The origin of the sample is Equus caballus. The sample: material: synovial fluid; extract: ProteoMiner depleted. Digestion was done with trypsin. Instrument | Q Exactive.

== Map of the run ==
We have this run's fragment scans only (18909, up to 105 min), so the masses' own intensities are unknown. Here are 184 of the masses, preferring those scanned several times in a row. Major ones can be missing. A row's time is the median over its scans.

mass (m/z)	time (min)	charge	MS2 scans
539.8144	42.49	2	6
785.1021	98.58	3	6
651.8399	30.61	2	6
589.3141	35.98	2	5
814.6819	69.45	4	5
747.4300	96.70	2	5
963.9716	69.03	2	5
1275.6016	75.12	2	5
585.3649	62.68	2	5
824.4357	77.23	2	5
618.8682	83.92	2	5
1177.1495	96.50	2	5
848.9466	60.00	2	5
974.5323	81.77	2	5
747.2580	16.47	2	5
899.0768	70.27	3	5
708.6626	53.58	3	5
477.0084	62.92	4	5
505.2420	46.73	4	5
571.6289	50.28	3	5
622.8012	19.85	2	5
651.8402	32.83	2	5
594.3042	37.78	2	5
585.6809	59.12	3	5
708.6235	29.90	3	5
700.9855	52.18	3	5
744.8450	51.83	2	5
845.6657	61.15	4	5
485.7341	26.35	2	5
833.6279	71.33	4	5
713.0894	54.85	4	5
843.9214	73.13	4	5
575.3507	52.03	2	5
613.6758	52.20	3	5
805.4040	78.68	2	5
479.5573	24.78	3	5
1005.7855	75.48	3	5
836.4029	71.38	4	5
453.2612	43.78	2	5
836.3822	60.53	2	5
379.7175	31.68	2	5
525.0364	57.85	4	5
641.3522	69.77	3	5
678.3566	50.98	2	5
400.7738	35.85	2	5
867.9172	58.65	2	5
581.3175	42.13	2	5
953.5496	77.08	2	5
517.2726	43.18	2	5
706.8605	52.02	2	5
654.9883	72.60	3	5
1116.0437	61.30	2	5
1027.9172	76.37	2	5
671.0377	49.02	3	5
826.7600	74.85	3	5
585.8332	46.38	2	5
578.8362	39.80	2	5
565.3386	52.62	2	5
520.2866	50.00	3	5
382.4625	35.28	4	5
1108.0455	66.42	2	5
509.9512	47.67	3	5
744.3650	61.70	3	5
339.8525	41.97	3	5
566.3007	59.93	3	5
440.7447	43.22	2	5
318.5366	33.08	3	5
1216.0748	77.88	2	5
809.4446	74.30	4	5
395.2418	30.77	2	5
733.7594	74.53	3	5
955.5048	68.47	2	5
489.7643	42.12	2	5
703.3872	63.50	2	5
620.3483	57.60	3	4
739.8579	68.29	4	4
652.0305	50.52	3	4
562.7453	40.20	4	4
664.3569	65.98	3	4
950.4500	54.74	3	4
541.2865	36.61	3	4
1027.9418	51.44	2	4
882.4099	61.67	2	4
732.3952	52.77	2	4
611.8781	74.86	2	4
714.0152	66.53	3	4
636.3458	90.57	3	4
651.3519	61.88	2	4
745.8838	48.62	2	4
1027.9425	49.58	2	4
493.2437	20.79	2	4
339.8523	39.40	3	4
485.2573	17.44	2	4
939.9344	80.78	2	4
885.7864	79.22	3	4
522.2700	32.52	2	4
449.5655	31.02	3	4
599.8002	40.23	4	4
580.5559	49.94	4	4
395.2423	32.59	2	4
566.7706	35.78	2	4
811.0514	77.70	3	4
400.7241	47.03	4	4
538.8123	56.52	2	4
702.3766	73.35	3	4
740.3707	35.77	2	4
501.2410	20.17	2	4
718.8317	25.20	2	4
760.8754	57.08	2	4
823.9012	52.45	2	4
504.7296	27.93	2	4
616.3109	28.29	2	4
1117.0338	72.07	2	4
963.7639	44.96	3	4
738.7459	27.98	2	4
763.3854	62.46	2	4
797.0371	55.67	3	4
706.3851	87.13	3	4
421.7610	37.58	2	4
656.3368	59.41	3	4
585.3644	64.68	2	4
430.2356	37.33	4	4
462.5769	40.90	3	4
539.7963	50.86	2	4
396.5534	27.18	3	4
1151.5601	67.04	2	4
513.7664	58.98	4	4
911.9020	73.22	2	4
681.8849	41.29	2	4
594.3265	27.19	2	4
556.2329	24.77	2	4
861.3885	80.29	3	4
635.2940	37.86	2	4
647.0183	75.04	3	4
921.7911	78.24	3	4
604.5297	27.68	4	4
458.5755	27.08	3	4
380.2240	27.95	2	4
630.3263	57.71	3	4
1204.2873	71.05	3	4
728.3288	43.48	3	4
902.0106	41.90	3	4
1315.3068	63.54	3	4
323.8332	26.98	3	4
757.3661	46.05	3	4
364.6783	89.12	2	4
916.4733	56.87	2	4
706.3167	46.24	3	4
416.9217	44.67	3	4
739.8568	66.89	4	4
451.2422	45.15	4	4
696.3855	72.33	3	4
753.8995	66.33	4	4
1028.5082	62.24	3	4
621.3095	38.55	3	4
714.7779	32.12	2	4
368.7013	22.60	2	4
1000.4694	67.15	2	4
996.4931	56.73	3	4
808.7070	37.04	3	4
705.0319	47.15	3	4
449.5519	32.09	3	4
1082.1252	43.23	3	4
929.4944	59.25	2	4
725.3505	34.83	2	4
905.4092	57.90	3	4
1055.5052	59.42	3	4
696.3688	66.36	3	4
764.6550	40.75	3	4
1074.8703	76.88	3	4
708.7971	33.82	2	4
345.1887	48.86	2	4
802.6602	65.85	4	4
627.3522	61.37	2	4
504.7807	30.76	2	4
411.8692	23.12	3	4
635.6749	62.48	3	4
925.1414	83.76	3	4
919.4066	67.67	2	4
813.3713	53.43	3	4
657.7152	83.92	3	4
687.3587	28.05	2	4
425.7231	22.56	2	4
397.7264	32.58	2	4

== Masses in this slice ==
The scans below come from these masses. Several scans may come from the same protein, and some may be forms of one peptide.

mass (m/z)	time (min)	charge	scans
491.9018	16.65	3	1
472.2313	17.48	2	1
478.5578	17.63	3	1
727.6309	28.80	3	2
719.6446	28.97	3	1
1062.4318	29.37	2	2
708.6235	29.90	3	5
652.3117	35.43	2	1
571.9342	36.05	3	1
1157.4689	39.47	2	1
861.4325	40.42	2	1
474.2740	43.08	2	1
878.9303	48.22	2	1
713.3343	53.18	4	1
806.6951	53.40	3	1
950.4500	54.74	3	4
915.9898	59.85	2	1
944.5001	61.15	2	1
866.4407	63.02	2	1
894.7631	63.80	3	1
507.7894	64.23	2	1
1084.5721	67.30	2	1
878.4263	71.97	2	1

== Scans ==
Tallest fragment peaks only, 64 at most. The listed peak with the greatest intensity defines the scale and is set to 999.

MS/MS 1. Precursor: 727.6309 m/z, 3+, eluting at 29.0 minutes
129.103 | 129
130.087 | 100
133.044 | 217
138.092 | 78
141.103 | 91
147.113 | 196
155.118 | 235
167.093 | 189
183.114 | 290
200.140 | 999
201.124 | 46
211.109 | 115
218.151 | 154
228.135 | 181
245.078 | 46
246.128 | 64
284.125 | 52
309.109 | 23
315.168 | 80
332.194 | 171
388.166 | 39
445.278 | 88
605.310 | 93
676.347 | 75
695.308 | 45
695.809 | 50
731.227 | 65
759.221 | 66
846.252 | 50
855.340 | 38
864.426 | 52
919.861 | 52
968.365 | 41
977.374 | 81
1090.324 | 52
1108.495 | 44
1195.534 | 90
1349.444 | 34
Ions assigned: 129.10 y1-H2O+; 130.09 y1-NH3+; 133.04 C(cam) immonium; 147.11 y1+; 200.14 a2+; 201.12 y2-NH3+; 211.11 b2-NH3+; 218.15 y2+; 228.14 b2+; 245.08 int. DE; 315.17 a3+; 332.19 y3+; 388.17 int. C[Carbamidomethyl]LN; 445.28 y4+; 605.31 y5+; 676.35 y6+; 695.31 y12++; 695.81 y12++ 13C; 855.34 y14++; 864.43 y8+; 919.86 y15++; 968.37 y16-H2O++; 977.37 y16++; 1108.50 y10+; 1195.53 y11+
Sequence: NLDEC[Carbamidomethyl]C[Carbamidomethyl]H[Carbamidomethyl]SEDSTAC[Carbamidomethyl]LNAK
Est. probability: 85%
Lower-ranked matches: something else (confidence 15%)
Source protein: Vitamin D-binding protein (GC, F6T0P6)

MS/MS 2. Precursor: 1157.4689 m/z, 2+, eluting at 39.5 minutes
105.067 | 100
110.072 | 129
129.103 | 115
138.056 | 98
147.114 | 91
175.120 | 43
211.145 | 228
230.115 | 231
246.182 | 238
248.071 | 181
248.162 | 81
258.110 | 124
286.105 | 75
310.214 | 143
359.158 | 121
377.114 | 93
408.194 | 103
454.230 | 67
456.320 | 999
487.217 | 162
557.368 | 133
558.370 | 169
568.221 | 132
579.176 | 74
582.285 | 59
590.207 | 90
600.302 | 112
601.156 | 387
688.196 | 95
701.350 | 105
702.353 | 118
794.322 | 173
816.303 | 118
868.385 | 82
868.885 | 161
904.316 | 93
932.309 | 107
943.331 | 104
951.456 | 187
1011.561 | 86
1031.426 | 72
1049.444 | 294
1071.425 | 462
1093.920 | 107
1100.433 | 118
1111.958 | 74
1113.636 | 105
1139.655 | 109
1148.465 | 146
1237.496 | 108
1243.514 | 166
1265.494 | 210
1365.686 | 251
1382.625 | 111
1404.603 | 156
Ions assigned: 110.07 H immonium; 129.10 y1-H2O+; 147.11 y1+; 248.07 b2+; 248.16 y2+; 377.11 b3+; 408.19 y3+; 568.22 y4+; 601.16 b5+; 794.32 y6+; 904.32 a8+; 932.31 b8+; 1031.43 y9-H2O+; 1049.44 y9+; 1148.47 precursor-H2O++; 1237.50 a11+; 1265.49 b11+; 1382.63 y12+
Sequence: SC[Carbamidomethyl]ESDSPFPVHPGTPEC[Carbamidomethyl]C[Carbamidomethyl]TK with a sodium ion in place of a proton (+21.982 Da) (unlocalised)
Est. probability: 90%
Source protein: Vitamin D-binding protein (GC, F6T0P6)

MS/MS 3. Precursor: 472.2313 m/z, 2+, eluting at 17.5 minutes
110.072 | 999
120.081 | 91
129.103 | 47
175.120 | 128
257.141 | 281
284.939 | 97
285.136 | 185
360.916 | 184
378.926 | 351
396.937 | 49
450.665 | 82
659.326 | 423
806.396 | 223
Ions assigned: 110.07 H immonium; 120.08 F immonium; 175.12 y1+; 257.14 a2+; 285.14 b2+; 659.33 y7+; 806.40 y8+
Sequence: HFGAGGNQR
Est. probability: 90%
Source protein: Vacuolar protein sorting-associated protein 35 (VPS35, F6RC09)

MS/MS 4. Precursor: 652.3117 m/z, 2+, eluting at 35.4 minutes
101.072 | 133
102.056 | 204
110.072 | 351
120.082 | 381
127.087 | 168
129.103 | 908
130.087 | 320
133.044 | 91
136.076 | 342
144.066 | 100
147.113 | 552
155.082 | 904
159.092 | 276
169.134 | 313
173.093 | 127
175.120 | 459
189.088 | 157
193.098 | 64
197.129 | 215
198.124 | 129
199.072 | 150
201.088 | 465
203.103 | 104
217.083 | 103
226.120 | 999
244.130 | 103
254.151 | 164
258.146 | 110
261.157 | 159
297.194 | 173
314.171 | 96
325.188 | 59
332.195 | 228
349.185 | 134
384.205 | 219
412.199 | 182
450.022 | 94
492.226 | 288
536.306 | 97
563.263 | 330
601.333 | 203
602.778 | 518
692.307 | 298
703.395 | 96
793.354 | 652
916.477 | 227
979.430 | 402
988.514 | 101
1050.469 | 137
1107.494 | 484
Ions assigned: 101.07 Q immonium; 102.06 E immonium; 129.10 y1-H2O+; 130.09 y1-NH3+; 133.04 C(cam) immonium; 147.11 y1+; 159.09 W immonium; 169.13 a2+; 197.13 b2+; 226.12 int. PGA; 254.15 b3+; 258.15 y2-NH3+; 297.19 a4+; 325.19 b4+; 332.20 y3+; 412.20 int. PGAW; 492.23 y4+; 563.26 y5+; 602.78 y11++; 692.31 y6+; 793.35 y7+; 979.43 y8+; 1050.47 y9+; 1107.49 y10+
Sequence: VPGAWTEAC[Carbamidomethyl]GQK
Est. probability: 99%
Source protein: 10-formyltetrahydrofolate dehydrogenase (ALDH1L1, H9H007)

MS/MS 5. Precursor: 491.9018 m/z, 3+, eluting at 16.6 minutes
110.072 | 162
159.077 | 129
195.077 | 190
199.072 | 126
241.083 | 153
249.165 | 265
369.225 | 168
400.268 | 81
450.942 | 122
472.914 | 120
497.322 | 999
Ions assigned: 159.08 int. TG; 241.08 b2-H2O+; 249.17 y4++; 400.27 y3+; 497.32 y4+
Sequence: EEDTATGTGDPPRK
Est. probability: 60%
Lower-ranked matches: something else (confidence 40%)
Source protein: Ubiquitin carboxyl-terminal hydrolase (USP5, A0A9L0TP77), if the peptide is right

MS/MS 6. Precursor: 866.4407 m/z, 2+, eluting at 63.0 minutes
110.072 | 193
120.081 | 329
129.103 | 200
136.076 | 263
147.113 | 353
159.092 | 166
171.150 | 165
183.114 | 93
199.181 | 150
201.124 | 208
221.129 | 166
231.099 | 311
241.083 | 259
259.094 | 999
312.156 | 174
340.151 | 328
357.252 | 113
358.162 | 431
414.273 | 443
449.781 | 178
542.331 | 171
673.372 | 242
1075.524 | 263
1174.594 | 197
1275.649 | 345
Ions assigned: 129.10 y1-H2O+; 147.11 y1+; 159.09 W immonium; 183.11 int. VT-H2O; 201.12 int. VT; 231.10 a2+; 241.08 b2-H2O+; 259.09 b2+; 340.15 b3-H2O+; 357.25 y3+; 358.16 b3+; 414.27 y4+; 542.33 y5+; 673.37 y6+; 1075.52 y9+; 1174.59 y10+; 1275.65 y11+
Sequence: EEVVTVDTWMQGPLK
Est. probability: 99%
Source protein: Glutathione S-transferase (LOC100053249, F6VSN2)

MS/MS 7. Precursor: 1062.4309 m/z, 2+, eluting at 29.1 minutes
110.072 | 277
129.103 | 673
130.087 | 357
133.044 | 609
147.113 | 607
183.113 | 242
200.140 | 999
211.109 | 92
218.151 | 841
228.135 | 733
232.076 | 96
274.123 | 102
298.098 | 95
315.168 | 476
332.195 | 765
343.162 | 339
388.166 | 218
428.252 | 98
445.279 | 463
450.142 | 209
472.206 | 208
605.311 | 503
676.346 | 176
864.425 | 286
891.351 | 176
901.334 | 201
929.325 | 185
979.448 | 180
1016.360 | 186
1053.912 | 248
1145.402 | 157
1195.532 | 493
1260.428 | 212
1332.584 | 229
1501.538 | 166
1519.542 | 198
Compared with scan 1, the neutral mass is about 57.02 Da lighter. The peaks in common include that scan's y1+, y2+, y3+, y4+, y5+, y6+, y8+ and y11+. Shifted by that mass, divided by the ion's charge: scan 1's y15++ to 891.35.
Ions assigned: 110.07 H immonium; 129.10 y1-H2O+; 130.09 y1-NH3+; 133.04 C(cam) immonium; 147.11 y1+; 200.14 a2+; 211.11 b2-NH3+; 218.15 y2+; 228.14 b2+; 232.08 int. AC[Carbamidomethyl]; 274.12 int. C[Carbamidomethyl]L; 298.10 int. C[Carbamidomethyl]H; 315.17 a3+; 332.20 y3+; 343.16 b3+; 388.17 int. C[Carbamidomethyl]LN; 428.25 y4-NH3+; 445.28 y4+; 472.21 b4+; 605.31 y5+; 676.35 y6+; 864.43 y8+; 891.35 y15++; 901.33 a7+; 929.33 b7+; 979.45 y9+; 1016.36 b8+; 1053.91 precursor-NH3++; 1145.40 b9+; 1195.53 y11+; 1260.43 b10+; 1332.58 y12+; 1501.54 b13-H2O+; 1519.54 b13+
Sequence: NLDEC[Carbamidomethyl]C[Carbamidomethyl]HSEDSTAC[Carbamidomethyl]LNAK
Est. probability: 99%
Source protein: Vitamin D-binding protein (GC, F6T0P6)

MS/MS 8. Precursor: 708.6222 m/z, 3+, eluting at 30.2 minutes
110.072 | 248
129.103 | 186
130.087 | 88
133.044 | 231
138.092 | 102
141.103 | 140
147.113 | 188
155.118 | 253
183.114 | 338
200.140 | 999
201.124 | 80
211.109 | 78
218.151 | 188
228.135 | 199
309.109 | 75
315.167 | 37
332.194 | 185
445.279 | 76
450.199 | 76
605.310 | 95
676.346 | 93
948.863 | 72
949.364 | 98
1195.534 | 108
Same neutral mass as scan 7, at another charge. The peaks in common include that scan's b2+, y1+, y2+, y3+, y4+, y5+, y6+ and y11+.
Ions assigned: 110.07 H immonium; 129.10 y1-H2O+; 130.09 y1-NH3+; 133.04 C(cam) immonium; 147.11 y1+; 200.14 a2+; 201.12 y2-NH3+; 211.11 b2-NH3+; 218.15 y2+; 228.14 b2+; 315.17 a3+; 332.19 y3+; 445.28 y4+; 605.31 y5+; 676.35 y6+; 948.86 y16++; 949.36 y16++ 13C; 1195.53 y11+
Sequence: NLDEC[Carbamidomethyl]C[Carbamidomethyl]HSEDSTAC[Carbamidomethyl]LNAK
Est. probability: 90%
Source protein: Vitamin D-binding protein (GC, F6T0P6)

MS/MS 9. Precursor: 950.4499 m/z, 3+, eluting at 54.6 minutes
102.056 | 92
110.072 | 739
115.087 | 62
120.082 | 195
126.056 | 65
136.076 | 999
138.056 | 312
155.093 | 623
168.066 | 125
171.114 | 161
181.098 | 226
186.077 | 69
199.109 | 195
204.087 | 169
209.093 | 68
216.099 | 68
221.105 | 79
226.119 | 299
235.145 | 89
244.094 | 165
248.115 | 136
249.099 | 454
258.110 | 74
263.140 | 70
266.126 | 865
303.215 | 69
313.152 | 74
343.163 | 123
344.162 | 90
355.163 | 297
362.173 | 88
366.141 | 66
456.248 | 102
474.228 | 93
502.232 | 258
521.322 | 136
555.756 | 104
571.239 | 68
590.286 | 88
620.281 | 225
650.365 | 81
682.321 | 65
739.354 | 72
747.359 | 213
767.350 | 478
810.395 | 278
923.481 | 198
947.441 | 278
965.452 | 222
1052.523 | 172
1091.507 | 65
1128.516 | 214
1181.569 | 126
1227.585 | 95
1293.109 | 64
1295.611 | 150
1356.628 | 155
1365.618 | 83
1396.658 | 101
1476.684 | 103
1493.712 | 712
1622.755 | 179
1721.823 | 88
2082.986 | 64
Ions assigned: 102.06 E immonium; 110.07 H immonium; 120.08 F immonium; 136.08 Y immonium; 171.11 int. PT-CO; 181.10 int. PT-H2O; 199.11 int. PT; 216.10 int. TN; 226.12 int. QP; 235.15 int. YV-CO; 244.09 int. NE; 248.12 b2-H2O+; 249.10 b2-NH3+; 258.11 int. QE; 263.14 int. YV; 266.13 b2+; 303.22 y2+; 313.15 int. PTN; 344.16 int. PTY-H2O; 355.16 int. PQE; 362.17 int. PTY; 474.23 b8-H2O++; 502.23 int. PQEF; 521.32 y4+; 555.76 b9-H2O++; 571.24 int. PTNEE; 590.29 int. PTYVE; 620.28 b5+; 650.37 y5+; 739.35 a6+; 747.36 y12++; 767.35 b6+; 810.40 y6+; 923.48 y7+; 947.44 b8-H2O+; 965.45 b8+; 1052.52 y8+; 1128.52 b9+; 1181.57 y9+; 1227.59 b10+; 1295.61 y10+; 1356.63 b11+; 1396.66 y11+; 1476.68 y12-NH3+; 1493.71 y12+; 1622.76 y13+; 1721.82 y14+; 2082.99 y17+
Sequence: HQPQEFPTYVEPTNEEIC[Carbamidomethyl]EAFRK
Est. probability: 99%
Source protein: Vitamin D-binding protein (GC, F6T0P6)

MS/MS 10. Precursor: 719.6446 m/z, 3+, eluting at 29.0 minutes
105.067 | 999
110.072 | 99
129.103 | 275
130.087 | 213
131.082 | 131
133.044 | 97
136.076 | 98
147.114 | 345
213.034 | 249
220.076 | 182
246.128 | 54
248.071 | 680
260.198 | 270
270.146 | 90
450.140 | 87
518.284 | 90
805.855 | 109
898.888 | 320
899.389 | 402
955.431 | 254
Ions assigned: 129.10 y1-H2O+; 130.09 y1-NH3+; 133.04 C(cam) immonium; 147.11 y1+; 220.08 a2+; 248.07 b2+; 260.20 y2+; 518.28 y4+; 805.86 y13++; 898.89 y15++; 899.39 y15++ 13C; 955.43 y16++
Sequence: SC[Carbamidomethyl]IGETSESRQC[Carbamidomethyl]EDEELK
Est. probability: 90%
Source protein: Complement component C7 (C7, A0A9L0TLN0)

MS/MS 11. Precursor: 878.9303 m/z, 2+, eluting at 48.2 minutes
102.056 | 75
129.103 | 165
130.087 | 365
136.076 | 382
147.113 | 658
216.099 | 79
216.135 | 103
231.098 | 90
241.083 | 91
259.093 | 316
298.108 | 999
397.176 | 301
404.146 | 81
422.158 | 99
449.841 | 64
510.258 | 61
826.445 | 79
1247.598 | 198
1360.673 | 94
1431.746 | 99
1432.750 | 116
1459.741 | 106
Ions assigned: 102.06 a1+; 129.10 y1-H2O+; 130.09 y1-NH3+; 136.08 Y immonium; 147.11 y1+; 231.10 a2+; 241.08 b2-H2O+; 259.09 b2+; 298.11 y2+; 397.18 y3+; 404.15 b3-H2O+; 422.16 b3+; 510.26 y4+; 1247.60 b10+; 1360.67 b11+; 1431.75 a12+; 1432.75 a12+ 13C; 1459.74 b12+
Sequence: EEYLIQRGEEIVC[Trioxidation]K
Est. probability: 40%
Lower-ranked matches: something else (confidence 60%)
Source protein: Complement factor H (CFH, F7E3H8), if the peptide is right

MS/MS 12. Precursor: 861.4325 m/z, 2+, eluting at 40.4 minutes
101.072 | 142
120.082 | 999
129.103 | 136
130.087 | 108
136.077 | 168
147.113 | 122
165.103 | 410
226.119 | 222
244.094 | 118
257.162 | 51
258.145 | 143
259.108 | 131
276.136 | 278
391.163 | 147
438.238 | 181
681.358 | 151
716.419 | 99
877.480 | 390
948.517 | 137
Ions assigned: 101.07 Q immonium; 120.08 F immonium; 129.10 y1-H2O+; 130.09 y1-NH3+; 136.08 Y immonium; 147.11 y1+; 226.12 int. PQ; 244.09 int. QD; 257.16 y2-H2O+; 258.15 y2-NH3+; 259.11 b2-NH3+; 276.14 b2+; 391.16 b3+; 438.24 y3+; 681.36 y6+; 877.48 y8+; 948.52 y9+
Sequence: FQDTGPQAPVGSVYQK
Est. probability: 90%
Source protein: Drebrin-like protein (DBNL, A0A5F5PJ10)

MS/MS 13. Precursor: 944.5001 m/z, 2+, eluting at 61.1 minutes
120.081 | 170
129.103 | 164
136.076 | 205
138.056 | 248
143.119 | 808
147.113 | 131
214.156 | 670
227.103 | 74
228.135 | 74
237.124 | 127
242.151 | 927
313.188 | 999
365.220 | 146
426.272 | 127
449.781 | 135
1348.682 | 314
Ions assigned: 120.08 F immonium; 129.10 y1-H2O+; 143.12 a1+; 147.11 y1+; 214.16 a2+; 227.10 int. PE; 228.14 int. LN; 242.15 b2+; 313.19 b3+; 365.22 y3+; 426.27 b4+; 1348.68 y13+
Sequence: [Carbamidomethyl]-LAALNPESNTAGLDVFAK
Est. probability: 40%
Lower-ranked matches: something else (confidence 60%)
Source protein: Chloride intracellular channel protein 1 (CLIC1, F6ZHQ5), if the peptide is right

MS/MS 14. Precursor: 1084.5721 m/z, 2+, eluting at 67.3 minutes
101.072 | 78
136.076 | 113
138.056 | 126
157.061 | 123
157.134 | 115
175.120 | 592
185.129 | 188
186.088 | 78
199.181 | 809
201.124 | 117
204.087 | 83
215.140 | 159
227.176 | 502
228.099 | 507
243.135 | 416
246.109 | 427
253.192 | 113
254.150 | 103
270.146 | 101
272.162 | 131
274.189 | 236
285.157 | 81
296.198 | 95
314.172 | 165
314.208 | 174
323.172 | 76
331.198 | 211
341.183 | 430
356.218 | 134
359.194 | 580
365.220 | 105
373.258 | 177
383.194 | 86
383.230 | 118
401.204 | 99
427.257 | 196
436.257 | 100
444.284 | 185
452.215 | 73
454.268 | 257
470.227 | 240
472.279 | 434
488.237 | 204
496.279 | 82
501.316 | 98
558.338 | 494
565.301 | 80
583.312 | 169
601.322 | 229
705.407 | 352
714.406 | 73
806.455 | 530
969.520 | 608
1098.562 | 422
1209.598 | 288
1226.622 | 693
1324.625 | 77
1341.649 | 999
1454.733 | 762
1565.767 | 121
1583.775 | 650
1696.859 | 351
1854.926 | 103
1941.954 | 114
Ions assigned: 101.07 Q immonium; 136.08 Y immonium; 157.13 int. AL-CO; 175.12 y1+; 185.13 int. AL; 186.09 int. GQ; 199.18 a2+; 201.12 int. IS; 215.14 int. LE-CO; 227.18 b2+; 228.10 int. SSA-H2O; 243.14 int. LE; 246.11 int. SSA; 254.15 int. SAL-H2O; 272.16 int. SAL; 274.19 y2+; 285.16 int. GQV; 296.20 b3-H2O+; 314.17 int. ALE; 314.21 b3+; 356.22 int. LEL; 359.19 int. ISSA; 373.26 y3+; 383.23 b4-H2O+; 401.20 int. SALE; 427.26 int. ALEL; 444.28 a5+; 454.27 b5-H2O+; 472.28 b5+; 501.32 y4+; 558.34 y5+; 705.41 y6+; 714.41 b7+; 806.46 y7+; 969.52 y8+; 1098.56 y9+; 1209.60 y10-NH3+; 1226.62 y10+; 1324.63 y11-NH3+; 1341.65 y11+; 1454.73 y12+; 1565.77 y13-H2O+; 1583.78 y13+; 1696.86 y14+; 1854.93 y16+; 1941.95 y17+
Sequence: LISSALELDQEYTFGQVVR
Est. probability: 99%
Source protein: Complement factor H (CFH, F7E3H8)

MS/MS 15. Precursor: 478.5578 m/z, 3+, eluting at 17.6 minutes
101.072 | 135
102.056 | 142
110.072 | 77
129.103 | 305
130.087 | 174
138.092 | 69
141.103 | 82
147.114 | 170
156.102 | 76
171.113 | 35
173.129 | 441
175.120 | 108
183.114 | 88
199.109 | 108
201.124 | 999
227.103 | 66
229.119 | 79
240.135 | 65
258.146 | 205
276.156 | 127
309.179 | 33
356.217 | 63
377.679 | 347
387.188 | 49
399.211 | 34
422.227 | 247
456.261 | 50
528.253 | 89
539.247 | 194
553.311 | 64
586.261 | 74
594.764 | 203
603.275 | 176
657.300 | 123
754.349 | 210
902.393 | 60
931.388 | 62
Ions assigned: 101.07 Q immonium; 102.06 E immonium; 129.10 y1-H2O+; 130.09 y1-NH3+; 147.11 y1+; 201.12 a2+; 229.12 b2+; 258.15 y2-H2O+; 276.16 y2+; 387.19 y3-H2O+; 539.25 y9++; 594.76 y10-NH3++; 603.28 y10++
Sequence: DLQGRDEQSEEK
Est. probability: 90%

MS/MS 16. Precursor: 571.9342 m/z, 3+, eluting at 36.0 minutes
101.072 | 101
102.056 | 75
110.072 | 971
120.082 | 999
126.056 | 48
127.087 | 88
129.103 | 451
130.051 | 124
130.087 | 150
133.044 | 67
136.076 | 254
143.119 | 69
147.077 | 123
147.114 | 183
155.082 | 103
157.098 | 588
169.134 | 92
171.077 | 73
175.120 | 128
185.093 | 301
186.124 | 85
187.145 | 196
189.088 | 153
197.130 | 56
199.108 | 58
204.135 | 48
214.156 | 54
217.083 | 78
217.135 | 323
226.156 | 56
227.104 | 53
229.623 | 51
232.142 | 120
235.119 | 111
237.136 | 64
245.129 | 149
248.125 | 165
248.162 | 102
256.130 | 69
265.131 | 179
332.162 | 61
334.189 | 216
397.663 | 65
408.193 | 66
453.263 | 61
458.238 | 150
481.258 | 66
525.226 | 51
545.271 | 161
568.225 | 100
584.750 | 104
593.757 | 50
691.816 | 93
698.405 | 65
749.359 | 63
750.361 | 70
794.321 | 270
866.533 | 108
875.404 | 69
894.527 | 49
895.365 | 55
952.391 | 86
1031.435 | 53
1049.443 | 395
Against scan 2, the neutral mass is about 600.14 Da lighter. The peaks in common include that scan's y1+, y2+, y3+, y4+, y6+ and y9+. Moved by the same mass: scan 2's b8+ to 332.16 (b3+ here).
Ions assigned: 102.06 E immonium; 110.07 H immonium; 120.08 F immonium; 127.09 int. PG-CO; 129.10 y1-H2O+; 130.09 y1-NH3+; 133.04 C(cam) immonium; 147.11 y1+; 155.08 int. PG; 157.10 a2+; 169.13 int. PV-CO; 185.09 b2+; 197.13 int. PV; 199.11 int. TP; 217.14 int. PF-CO; 227.10 int. PE; 235.12 int. HP; 237.14 int. VH; 245.13 int. PF; 248.16 y2+; 256.13 int. PGT; 332.16 b3+; 334.19 int. PVH; 397.66 y6++; 408.19 y3+; 481.26 int. FPVH; 525.23 y9++; 568.23 y4+; 584.75 y10-H2O++; 593.76 y10++; 691.82 y12++; 794.32 y6+; 895.37 y7+; 952.39 y8+; 1031.44 y9-H2O+; 1049.44 y9+
Sequence: SPFPVHPGTPEC[Carbamidomethyl]C[Carbamidomethyl]TK
Est. probability: 99%
Source protein: Vitamin D-binding protein (GC, F6T0P6)

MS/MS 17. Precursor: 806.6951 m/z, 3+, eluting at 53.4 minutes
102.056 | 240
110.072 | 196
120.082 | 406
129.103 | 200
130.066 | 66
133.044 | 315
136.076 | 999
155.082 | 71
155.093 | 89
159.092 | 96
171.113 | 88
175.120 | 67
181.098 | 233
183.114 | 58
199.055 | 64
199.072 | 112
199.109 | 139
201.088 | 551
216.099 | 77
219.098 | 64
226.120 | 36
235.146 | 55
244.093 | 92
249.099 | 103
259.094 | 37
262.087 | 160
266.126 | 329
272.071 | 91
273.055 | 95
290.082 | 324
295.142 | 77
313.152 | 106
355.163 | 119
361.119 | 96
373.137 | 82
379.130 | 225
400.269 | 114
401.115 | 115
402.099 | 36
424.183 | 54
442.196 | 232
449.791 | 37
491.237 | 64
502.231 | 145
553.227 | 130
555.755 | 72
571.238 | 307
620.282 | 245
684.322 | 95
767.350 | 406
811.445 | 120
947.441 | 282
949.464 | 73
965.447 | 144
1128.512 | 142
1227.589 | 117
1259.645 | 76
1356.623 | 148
Against scan 9, the neutral mass is about 431.26 Da lighter. The peaks in common include that scan's b2+, b5+, b6+, b8+, b9+, b10+ and b11+. Moved by the same mass: that scan's y5+ to 219.10 (y2+ here), y6+ to 379.13 (y3+ here).
Ions assigned: 102.06 E immonium; 110.07 H immonium; 120.08 F immonium; 133.04 C(cam) immonium; 136.08 Y immonium; 171.11 int. PT-CO; 181.10 int. PT-H2O; 199.11 int. PT; 201.09 y2-H2O+; 216.10 int. TN; 219.10 y2+; 226.12 int. QP; 244.09 int. NE; 249.10 b2-NH3+; 259.09 int. EE; 262.09 int. C[Carbamidomethyl]E-CO; 266.13 b2+; 272.07 int. C[Carbamidomethyl]E-H2O; 290.08 int. C[Carbamidomethyl]E; 295.14 int. PTN-H2O; 313.15 int. PTN; 355.16 int. PQE; 361.12 y3-H2O+; 373.14 int. NEE; 379.13 y3+; 442.20 int. EPTN; 491.24 b4+; 502.23 int. PQEF; 555.76 b9-H2O++; 571.24 int. PTNEE; 620.28 b5+; 684.32 int. PTNEEI; 767.35 b6+; 947.44 b8-H2O+; 965.45 b8+; 1128.51 b9+; 1227.59 b10+; 1356.62 b11+
Sequence: HQPQEFPTYVEPTNEEIC[Carbamidomethyl]EA
Est. probability: 99%
Source protein: Vitamin D-binding protein (GC, F6T0P6)

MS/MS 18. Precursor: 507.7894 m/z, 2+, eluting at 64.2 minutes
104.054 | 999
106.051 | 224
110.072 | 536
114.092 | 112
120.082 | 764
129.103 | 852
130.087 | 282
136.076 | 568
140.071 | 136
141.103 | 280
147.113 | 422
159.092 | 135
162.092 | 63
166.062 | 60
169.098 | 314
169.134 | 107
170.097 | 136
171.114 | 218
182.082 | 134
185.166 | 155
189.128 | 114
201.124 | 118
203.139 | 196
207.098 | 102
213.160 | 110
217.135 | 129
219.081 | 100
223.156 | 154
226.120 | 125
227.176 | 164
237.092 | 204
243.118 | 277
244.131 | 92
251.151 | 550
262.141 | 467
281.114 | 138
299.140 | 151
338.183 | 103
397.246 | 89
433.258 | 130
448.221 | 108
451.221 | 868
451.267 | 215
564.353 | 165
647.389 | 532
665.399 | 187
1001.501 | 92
Ions assigned: 104.05 M immonium; 106.05 y1+; 110.07 H immonium; 201.12 int. LS; 217.14 b4-H2O++; 219.08 y2-H2O+; 223.16 a2+; 227.18 int. LL; 237.09 y2+; 251.15 b2+; 338.18 b3+; 433.26 b4-H2O+; 451.22 y4+; 451.27 b4+; 564.35 b5+; 647.39 b6-H2O+; 665.40 b6+
Sequence: HLSLLTIMS
Est. probability: 99%
Source protein: Vitamin D-binding protein (GC, F6T0P6)

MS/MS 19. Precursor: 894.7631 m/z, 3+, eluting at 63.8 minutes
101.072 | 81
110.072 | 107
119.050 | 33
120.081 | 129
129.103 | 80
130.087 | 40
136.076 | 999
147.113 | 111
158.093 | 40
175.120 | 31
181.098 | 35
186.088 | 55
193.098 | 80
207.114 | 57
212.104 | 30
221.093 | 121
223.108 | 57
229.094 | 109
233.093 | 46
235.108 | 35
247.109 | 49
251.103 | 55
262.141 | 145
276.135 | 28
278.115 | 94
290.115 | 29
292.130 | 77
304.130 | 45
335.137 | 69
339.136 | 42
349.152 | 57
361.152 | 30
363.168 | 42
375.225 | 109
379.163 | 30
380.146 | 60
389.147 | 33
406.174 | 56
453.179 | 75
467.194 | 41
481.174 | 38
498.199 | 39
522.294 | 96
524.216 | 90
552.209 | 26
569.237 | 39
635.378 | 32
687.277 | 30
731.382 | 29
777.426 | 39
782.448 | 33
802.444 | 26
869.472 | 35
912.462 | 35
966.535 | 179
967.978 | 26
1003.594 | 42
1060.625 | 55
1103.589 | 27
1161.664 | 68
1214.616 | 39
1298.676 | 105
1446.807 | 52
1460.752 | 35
Ions assigned: 101.07 Q immonium; 110.07 H immonium; 120.08 F immonium; 129.10 y1-H2O+; 130.09 y1-NH3+; 136.08 Y immonium; 147.11 y1+; 158.09 int. NA-CO; 186.09 int. NA; 193.10 a2+; 207.11 int. AY-CO; 221.09 b2+; 235.11 int. AY; 262.14 y2+; 276.14 int. FQ; 278.12 int. YN; 292.13 int. YQ; 335.14 int. GYN; 349.15 int. YNA; 361.15 int. YQS-H2O; 363.17 int. AYQ; 375.23 y3+; 379.16 int. YQS; 406.17 int. GYNA; 481.17 b4-NH3+; 498.20 b4+; 522.29 y4+; 552.21 b5-NH3+; 569.24 b5+; 635.38 y5+; 782.45 y6+; 869.47 y7+; 966.54 y8+; 1103.59 y9+; 1214.62 y10-NH3+; 1460.75 y12+
Sequence: YGYNAYQSFQTQQHPSFLFLDK
Est. probability: 99%
Source protein: Galectin-3-binding protein (LGALS3BP, A0A3Q2I8H8)

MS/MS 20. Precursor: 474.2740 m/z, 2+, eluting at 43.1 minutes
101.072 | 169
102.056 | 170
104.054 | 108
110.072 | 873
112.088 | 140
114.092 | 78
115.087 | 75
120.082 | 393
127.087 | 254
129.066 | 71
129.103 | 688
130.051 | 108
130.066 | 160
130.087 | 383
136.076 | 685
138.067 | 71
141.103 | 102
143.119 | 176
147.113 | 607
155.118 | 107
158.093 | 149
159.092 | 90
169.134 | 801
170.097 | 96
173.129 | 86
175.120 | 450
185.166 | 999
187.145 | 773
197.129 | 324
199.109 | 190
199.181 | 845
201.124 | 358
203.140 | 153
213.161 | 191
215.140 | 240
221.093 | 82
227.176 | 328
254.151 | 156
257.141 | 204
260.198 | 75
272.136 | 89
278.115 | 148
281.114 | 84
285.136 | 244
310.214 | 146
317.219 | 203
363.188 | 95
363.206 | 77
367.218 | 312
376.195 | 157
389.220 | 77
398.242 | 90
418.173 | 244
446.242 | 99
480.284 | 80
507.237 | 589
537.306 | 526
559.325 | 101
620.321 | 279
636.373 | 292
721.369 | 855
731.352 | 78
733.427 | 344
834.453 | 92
Ions assigned: 104.05 M immonium; 112.09 R-NH3 immonium; 158.09 y1-NH3+; 175.12 y1+; 199.18 a2+; 227.18 b2+; 272.14 y2-NH3+; 310.21 b3-H2O+; 376.20 y3+; 507.24 y4+; 620.32 y5+; 721.37 y6+; 834.45 y7+
Sequence: LLTIMSNR
Est. probability: 99%
Source protein: Vitamin D-binding protein (GC, F6T0P6)

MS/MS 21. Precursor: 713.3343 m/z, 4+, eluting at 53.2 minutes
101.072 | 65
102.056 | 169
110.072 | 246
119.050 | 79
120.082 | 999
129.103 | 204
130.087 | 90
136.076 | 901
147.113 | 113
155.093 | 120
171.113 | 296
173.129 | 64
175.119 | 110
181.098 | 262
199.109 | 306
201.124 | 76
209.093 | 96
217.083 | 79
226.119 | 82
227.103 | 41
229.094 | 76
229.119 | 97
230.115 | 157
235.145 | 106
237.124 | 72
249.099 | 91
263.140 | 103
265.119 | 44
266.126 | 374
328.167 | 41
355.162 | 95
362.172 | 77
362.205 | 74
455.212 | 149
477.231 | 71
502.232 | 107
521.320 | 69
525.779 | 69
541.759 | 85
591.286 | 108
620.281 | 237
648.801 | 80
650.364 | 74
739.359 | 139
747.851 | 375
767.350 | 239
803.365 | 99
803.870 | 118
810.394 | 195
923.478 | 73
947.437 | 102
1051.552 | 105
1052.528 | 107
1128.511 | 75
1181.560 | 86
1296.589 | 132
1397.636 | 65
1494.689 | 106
Compared with scan 9, this peptide measures about 0.98 Da heavier. The peaks in common include scan 9's b6+, b9+, y4+, y5+, y6+, y7+, y8+ and y9+. Moved by the same mass, divided by the ion's charge: scan 9's y10+ to 1296.59, y11+ to 1397.64, y12+ to 1494.69, y12++ to 747.85.
Ions assigned: 101.07 Q immonium; 102.06 E immonium; 110.07 H immonium; 120.08 F immonium; 129.10 y1-H2O+; 130.09 y1-NH3+; 136.08 Y immonium; 147.11 y1+; 171.11 int. PT-CO; 181.10 int. PT-H2O; 199.11 int. PT; 201.12 int. VE-CO; 209.09 int. EP-H2O; 217.08 int. TN[Deamidated]; 226.12 int. QP; 227.10 int. EP; 229.12 int. VE; 235.15 int. YV-CO; 237.12 int. TY-CO; 249.10 b2-NH3+; 263.14 int. YV; 265.12 int. TY; 266.13 b2+; 355.16 int. PQE; 362.17 int. PTY; 502.23 int. PQEF; 521.32 y4+; 591.29 y9++; 620.28 b5+; 648.80 y10++; 650.36 y5+; 739.36 a6+; 747.85 y12++; 767.35 b6+; 803.37 y13-H2O++; 803.87 y13-H2O++ 13C; 810.39 y6+; 923.48 y7+; 947.44 b8-H2O+; 1052.53 y8+; 1128.51 b9+; 1181.56 y9+; 1296.59 y10+; 1397.64 y11+; 1494.69 y12+
Sequence: HQPQEFPTYVEPTN[Deamidated]EEIC[Carbamidomethyl]EAFRK
Est. probability: 99%
Source protein: Vitamin D-binding protein (GC, F6T0P6)

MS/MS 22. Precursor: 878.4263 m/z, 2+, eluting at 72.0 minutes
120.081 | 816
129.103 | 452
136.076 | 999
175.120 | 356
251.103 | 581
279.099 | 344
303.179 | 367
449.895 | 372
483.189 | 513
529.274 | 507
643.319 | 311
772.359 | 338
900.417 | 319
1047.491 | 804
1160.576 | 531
Ions assigned: 120.08 F immonium; 136.08 Y immonium; 175.12 y1+; 251.10 a2+; 279.10 b2+; 303.18 y2+; 483.19 b4+; 529.27 y4+; 643.32 y5+; 772.36 y6+; 900.42 y7+; 1047.49 y8+; 1160.58 y9+
Sequence: DYFGLLFQENPEQR
Est. probability: 99%
Source protein: Protein 4.1 (EPB41L2, A0A3Q2LMX0)

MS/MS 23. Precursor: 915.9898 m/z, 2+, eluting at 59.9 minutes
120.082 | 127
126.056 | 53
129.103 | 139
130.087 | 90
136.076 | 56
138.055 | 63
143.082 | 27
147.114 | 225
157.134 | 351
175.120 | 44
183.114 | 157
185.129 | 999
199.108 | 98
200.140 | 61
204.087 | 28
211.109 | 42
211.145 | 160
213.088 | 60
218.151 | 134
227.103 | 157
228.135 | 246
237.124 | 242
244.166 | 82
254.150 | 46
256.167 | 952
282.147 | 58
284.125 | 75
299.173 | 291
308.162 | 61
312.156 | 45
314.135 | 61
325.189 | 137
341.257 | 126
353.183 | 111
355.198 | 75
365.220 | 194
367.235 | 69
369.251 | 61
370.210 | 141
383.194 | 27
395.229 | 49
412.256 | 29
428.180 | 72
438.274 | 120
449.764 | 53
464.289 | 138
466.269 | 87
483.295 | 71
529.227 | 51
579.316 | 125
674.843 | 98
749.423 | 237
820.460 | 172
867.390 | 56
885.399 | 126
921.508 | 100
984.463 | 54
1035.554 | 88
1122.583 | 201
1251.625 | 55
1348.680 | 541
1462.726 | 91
Ions assigned: 120.08 F immonium; 129.10 y1-H2O+; 130.09 y1-NH3+; 143.08 int. AA; 147.11 y1+; 157.13 a2+; 185.13 b2+; 199.11 int. PE-CO; 200.14 y2-H2O+; 218.15 y2+; 227.10 int. PE; 228.14 int. LN; 256.17 b3+; 299.17 int. ALN; 314.14 int. PES; 325.19 int. LNP; 341.26 a4+; 365.22 y3+; 369.25 b4+; 370.21 int. AALN; 428.18 int. NPES; 464.29 y4+; 466.27 b5-NH3+; 483.30 b5+; 529.23 int. PESNT; 579.32 y5+; 674.84 y13++; 749.42 y7+; 820.46 y8+; 921.51 y9+; 1035.55 y10+; 1122.58 y11+; 1251.63 y12+; 1348.68 y13+; 1462.73 y14+
Sequence: LAALNPESNTAGLDVFAK
Est. probability: 99%
Source protein: Chloride intracellular channel protein 1 (CLIC1, F6ZHQ5)

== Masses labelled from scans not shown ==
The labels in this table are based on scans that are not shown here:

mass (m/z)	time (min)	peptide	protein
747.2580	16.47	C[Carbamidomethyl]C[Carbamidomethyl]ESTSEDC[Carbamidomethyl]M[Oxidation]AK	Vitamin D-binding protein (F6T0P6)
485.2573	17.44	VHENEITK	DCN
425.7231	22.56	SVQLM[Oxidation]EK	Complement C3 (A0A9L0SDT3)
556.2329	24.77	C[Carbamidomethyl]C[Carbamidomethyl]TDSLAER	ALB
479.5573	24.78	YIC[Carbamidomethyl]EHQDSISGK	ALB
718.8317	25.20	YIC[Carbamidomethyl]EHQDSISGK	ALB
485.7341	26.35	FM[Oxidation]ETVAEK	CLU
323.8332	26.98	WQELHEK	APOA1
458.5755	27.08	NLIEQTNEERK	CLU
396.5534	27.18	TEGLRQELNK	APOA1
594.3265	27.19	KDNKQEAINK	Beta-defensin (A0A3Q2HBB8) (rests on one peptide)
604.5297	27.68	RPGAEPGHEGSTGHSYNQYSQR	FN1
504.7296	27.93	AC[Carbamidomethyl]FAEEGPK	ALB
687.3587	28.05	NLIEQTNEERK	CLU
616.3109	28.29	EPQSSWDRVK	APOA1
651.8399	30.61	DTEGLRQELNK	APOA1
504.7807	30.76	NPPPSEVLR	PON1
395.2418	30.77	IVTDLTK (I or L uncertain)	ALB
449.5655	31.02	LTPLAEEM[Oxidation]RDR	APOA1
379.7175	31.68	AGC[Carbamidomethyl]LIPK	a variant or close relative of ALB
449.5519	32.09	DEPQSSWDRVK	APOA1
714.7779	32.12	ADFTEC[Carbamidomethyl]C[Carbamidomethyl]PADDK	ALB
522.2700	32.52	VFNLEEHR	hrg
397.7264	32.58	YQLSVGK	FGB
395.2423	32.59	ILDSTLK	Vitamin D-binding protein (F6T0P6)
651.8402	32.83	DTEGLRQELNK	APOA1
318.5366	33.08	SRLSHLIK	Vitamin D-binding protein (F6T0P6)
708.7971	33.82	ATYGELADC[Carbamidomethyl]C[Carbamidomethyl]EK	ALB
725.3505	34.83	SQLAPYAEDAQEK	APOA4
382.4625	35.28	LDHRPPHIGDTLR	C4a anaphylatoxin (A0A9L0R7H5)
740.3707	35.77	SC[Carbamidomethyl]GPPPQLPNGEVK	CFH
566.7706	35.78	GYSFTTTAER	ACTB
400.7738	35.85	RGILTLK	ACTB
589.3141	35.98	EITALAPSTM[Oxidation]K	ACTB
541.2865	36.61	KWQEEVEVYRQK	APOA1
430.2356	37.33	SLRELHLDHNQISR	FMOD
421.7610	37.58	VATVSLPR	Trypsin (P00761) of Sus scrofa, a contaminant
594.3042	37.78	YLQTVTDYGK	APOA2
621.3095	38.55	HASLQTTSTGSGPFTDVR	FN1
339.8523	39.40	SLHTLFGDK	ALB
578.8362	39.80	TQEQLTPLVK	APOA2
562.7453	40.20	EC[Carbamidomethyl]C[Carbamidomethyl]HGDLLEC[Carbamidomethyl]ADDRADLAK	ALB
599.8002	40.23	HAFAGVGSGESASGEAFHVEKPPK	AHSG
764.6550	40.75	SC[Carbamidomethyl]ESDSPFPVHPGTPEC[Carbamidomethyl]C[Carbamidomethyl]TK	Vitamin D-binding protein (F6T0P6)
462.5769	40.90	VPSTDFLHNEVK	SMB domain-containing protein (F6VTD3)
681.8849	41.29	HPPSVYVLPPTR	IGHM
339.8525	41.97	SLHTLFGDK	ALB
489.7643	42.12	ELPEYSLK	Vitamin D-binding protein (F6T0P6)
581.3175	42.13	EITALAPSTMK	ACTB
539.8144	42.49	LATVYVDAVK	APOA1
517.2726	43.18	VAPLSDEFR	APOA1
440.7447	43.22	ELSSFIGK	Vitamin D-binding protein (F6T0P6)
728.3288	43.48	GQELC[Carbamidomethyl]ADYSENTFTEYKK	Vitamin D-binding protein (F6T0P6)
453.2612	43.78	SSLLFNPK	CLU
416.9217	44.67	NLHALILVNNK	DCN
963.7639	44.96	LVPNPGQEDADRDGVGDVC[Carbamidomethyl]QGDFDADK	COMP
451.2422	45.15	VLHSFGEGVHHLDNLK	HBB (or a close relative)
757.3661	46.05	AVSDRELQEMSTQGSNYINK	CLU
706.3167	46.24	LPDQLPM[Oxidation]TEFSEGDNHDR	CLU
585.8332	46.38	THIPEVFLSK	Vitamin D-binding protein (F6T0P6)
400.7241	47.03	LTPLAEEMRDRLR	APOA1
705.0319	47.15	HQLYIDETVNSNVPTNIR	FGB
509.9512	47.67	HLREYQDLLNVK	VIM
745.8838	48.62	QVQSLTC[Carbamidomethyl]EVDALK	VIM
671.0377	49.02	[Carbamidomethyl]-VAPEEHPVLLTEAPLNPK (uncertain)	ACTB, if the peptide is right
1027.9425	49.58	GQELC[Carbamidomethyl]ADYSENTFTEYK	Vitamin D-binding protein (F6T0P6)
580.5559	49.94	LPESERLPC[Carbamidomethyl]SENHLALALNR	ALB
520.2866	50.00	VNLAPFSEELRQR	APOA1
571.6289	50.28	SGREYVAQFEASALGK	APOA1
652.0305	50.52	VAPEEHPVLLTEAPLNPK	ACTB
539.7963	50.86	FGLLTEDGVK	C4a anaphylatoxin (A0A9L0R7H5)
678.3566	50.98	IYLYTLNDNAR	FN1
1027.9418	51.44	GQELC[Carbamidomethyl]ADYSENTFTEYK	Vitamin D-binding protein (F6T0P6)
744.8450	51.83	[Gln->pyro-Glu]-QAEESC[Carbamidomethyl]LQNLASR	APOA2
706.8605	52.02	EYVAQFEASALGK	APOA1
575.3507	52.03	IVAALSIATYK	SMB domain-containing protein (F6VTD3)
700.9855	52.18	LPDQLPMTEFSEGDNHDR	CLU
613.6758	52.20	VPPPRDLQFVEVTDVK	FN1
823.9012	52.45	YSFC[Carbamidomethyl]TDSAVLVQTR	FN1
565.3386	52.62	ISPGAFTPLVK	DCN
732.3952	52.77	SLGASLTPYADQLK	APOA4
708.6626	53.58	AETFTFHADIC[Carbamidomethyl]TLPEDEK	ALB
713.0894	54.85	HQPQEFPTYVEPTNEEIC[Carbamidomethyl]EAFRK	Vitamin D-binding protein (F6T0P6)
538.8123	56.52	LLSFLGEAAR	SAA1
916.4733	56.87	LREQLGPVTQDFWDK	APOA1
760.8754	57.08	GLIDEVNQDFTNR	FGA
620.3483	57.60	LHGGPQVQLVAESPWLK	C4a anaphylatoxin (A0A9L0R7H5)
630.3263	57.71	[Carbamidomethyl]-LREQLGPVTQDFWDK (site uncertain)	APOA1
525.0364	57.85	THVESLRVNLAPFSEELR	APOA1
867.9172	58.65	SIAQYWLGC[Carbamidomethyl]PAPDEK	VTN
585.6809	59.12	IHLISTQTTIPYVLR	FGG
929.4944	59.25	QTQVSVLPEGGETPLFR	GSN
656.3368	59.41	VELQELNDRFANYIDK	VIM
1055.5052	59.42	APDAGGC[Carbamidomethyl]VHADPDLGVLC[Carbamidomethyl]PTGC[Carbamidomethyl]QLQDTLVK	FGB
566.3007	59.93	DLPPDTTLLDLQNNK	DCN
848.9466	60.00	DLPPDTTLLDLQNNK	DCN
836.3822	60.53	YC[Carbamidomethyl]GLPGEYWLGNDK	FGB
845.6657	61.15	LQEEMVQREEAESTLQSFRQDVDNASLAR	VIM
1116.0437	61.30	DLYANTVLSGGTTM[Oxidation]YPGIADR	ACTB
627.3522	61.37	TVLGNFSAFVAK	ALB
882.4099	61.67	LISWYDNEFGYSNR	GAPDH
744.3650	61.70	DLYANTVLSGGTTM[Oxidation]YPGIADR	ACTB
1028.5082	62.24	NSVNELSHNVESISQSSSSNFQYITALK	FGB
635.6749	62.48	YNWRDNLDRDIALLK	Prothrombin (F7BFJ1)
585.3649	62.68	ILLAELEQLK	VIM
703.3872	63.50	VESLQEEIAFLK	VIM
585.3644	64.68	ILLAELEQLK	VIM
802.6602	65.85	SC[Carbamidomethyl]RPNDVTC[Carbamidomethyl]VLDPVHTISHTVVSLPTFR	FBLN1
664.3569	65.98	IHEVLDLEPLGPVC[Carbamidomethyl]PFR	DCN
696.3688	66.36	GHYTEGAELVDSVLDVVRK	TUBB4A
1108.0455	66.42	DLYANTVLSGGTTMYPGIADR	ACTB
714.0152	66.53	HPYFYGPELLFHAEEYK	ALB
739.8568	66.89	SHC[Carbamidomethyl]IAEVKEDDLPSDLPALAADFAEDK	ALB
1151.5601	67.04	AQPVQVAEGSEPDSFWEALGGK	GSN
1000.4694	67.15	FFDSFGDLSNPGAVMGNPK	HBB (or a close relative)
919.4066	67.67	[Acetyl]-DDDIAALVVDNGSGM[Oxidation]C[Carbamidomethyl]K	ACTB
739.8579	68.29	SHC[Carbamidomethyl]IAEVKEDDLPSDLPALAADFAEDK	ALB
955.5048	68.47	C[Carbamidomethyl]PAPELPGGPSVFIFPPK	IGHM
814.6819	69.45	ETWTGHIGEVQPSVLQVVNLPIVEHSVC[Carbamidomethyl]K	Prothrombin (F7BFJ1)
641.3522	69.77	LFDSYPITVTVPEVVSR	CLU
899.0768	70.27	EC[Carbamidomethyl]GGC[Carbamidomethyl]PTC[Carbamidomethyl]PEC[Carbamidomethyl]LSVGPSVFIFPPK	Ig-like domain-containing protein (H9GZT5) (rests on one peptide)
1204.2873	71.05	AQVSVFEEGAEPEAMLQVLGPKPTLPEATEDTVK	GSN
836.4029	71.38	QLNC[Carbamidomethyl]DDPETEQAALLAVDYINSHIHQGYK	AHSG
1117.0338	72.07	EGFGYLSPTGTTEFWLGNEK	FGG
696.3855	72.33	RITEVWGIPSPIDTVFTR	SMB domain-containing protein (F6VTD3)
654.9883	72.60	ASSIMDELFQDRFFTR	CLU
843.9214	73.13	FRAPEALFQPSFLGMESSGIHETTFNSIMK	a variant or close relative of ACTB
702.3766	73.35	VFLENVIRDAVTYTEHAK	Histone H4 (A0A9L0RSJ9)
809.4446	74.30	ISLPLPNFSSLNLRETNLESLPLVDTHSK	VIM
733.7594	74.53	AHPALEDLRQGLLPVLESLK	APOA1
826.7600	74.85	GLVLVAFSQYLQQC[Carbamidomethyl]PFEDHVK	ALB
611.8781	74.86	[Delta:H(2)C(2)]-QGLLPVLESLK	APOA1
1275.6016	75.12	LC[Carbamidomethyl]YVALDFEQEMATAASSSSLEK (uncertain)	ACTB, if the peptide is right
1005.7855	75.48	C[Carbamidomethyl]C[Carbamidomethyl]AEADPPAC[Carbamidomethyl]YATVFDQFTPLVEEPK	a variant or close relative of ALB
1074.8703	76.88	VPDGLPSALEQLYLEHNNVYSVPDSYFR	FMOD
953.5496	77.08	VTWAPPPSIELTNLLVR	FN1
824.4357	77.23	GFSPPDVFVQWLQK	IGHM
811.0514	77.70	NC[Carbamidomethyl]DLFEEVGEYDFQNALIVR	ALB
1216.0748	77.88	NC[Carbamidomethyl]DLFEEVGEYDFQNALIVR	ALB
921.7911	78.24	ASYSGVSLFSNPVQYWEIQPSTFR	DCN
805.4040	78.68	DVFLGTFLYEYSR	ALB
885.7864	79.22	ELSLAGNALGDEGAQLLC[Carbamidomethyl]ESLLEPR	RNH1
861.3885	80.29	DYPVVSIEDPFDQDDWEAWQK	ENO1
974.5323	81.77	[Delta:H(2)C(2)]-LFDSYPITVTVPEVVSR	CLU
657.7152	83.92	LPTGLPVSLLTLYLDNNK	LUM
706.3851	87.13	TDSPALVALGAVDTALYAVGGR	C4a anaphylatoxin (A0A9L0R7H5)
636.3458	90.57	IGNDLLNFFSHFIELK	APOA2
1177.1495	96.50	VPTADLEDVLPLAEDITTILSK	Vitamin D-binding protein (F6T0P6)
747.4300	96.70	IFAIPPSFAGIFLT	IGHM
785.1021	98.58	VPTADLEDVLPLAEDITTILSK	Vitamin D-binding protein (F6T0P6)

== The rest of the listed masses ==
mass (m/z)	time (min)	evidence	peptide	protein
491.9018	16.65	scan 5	EEDTATGTGDPPRK (uncertain)	USP5, if the peptide is right
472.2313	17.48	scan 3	HFGAGGNQR	VPS35
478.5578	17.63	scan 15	DLQGRDEQSEEK	-
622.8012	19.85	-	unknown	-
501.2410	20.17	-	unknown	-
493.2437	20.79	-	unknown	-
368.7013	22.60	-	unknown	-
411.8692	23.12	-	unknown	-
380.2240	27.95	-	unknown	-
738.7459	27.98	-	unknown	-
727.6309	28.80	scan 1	NLDEC[Carbamidomethyl]C[Carbamidomethyl]H[Carbamidomethyl]SEDSTAC[Carbamidomethyl]LNAK	Vitamin D-binding protein (F6T0P6)
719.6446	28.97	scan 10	SC[Carbamidomethyl]IGETSESRQC[Carbamidomethyl]EDEELK	Complement component C7 (A0A9L0TLN0)
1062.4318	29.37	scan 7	NLDEC[Carbamidomethyl]C[Carbamidomethyl]HSEDSTAC[Carbamidomethyl]LNAK	Vitamin D-binding protein (F6T0P6)
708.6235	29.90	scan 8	NLDEC[Carbamidomethyl]C[Carbamidomethyl]HSEDSTAC[Carbamidomethyl]LNAK	Vitamin D-binding protein (F6T0P6)
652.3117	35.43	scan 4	VPGAWTEAC[Carbamidomethyl]GQK	ALDH1L1
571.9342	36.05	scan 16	SPFPVHPGTPEC[Carbamidomethyl]C[Carbamidomethyl]TK	Vitamin D-binding protein (F6T0P6)
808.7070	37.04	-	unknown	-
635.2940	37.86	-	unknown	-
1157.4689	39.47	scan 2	SC[Carbamidomethyl]ESDSPFPVHPGTPEC[Carbamidomethyl]C[Carbamidomethyl]TK, carrying a sodium ion in place of a proton (+21.982 Da) at an undetermined site	Vitamin D-binding protein (F6T0P6)
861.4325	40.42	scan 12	FQDTGPQAPVGSVYQK	DBNL
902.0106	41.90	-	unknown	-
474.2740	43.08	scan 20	LLTIMSNR	Vitamin D-binding protein (F6T0P6)
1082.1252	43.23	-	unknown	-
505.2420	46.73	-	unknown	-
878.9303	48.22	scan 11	EEYLIQRGEEIVC[Trioxidation]K (only a guess)	CFH, if the peptide is right
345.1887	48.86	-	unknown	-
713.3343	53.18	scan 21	HQPQEFPTYVEPTN[Deamidated]EEIC[Carbamidomethyl]EAFRK	Vitamin D-binding protein (F6T0P6)
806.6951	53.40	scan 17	HQPQEFPTYVEPTNEEIC[Carbamidomethyl]EA	Vitamin D-binding protein (F6T0P6)
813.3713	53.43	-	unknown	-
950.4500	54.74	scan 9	HQPQEFPTYVEPTNEEIC[Carbamidomethyl]EAFRK	Vitamin D-binding protein (F6T0P6)
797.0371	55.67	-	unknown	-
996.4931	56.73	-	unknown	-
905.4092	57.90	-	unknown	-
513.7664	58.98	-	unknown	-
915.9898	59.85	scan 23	LAALNPESNTAGLDVFAK	CLIC1
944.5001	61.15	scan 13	[Carbamidomethyl]-LAALNPESNTAGLDVFAK (only a guess)	CLIC1, if the peptide is right
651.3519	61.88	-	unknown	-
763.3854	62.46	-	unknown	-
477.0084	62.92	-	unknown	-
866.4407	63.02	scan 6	EEVVTVDTWMQGPLK	Glutathione S-transferase (F6VSN2)
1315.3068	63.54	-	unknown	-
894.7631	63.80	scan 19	YGYNAYQSFQTQQHPSFLFLDK	LGALS3BP
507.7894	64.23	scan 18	HLSLLTIMS	Vitamin D-binding protein (F6T0P6)
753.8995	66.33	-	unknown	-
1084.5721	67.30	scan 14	LISSALELDQEYTFGQVVR	CFH
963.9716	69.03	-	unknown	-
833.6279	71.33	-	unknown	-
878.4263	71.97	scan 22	DYFGLLFQENPEQR	EPB41L2
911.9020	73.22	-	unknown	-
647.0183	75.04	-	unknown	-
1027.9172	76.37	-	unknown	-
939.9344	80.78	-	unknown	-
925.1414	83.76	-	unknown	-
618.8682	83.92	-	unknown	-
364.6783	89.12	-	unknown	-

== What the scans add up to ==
- Scans 1, 2, 7, 8, 9, 16, 17, 18, 20 and 21: 7 peptides of Vitamin D-binding protein (GC, F6T0P6). These scans cover residues 109-128, 142-164, 222-232 and 385-402 of its 488 residues.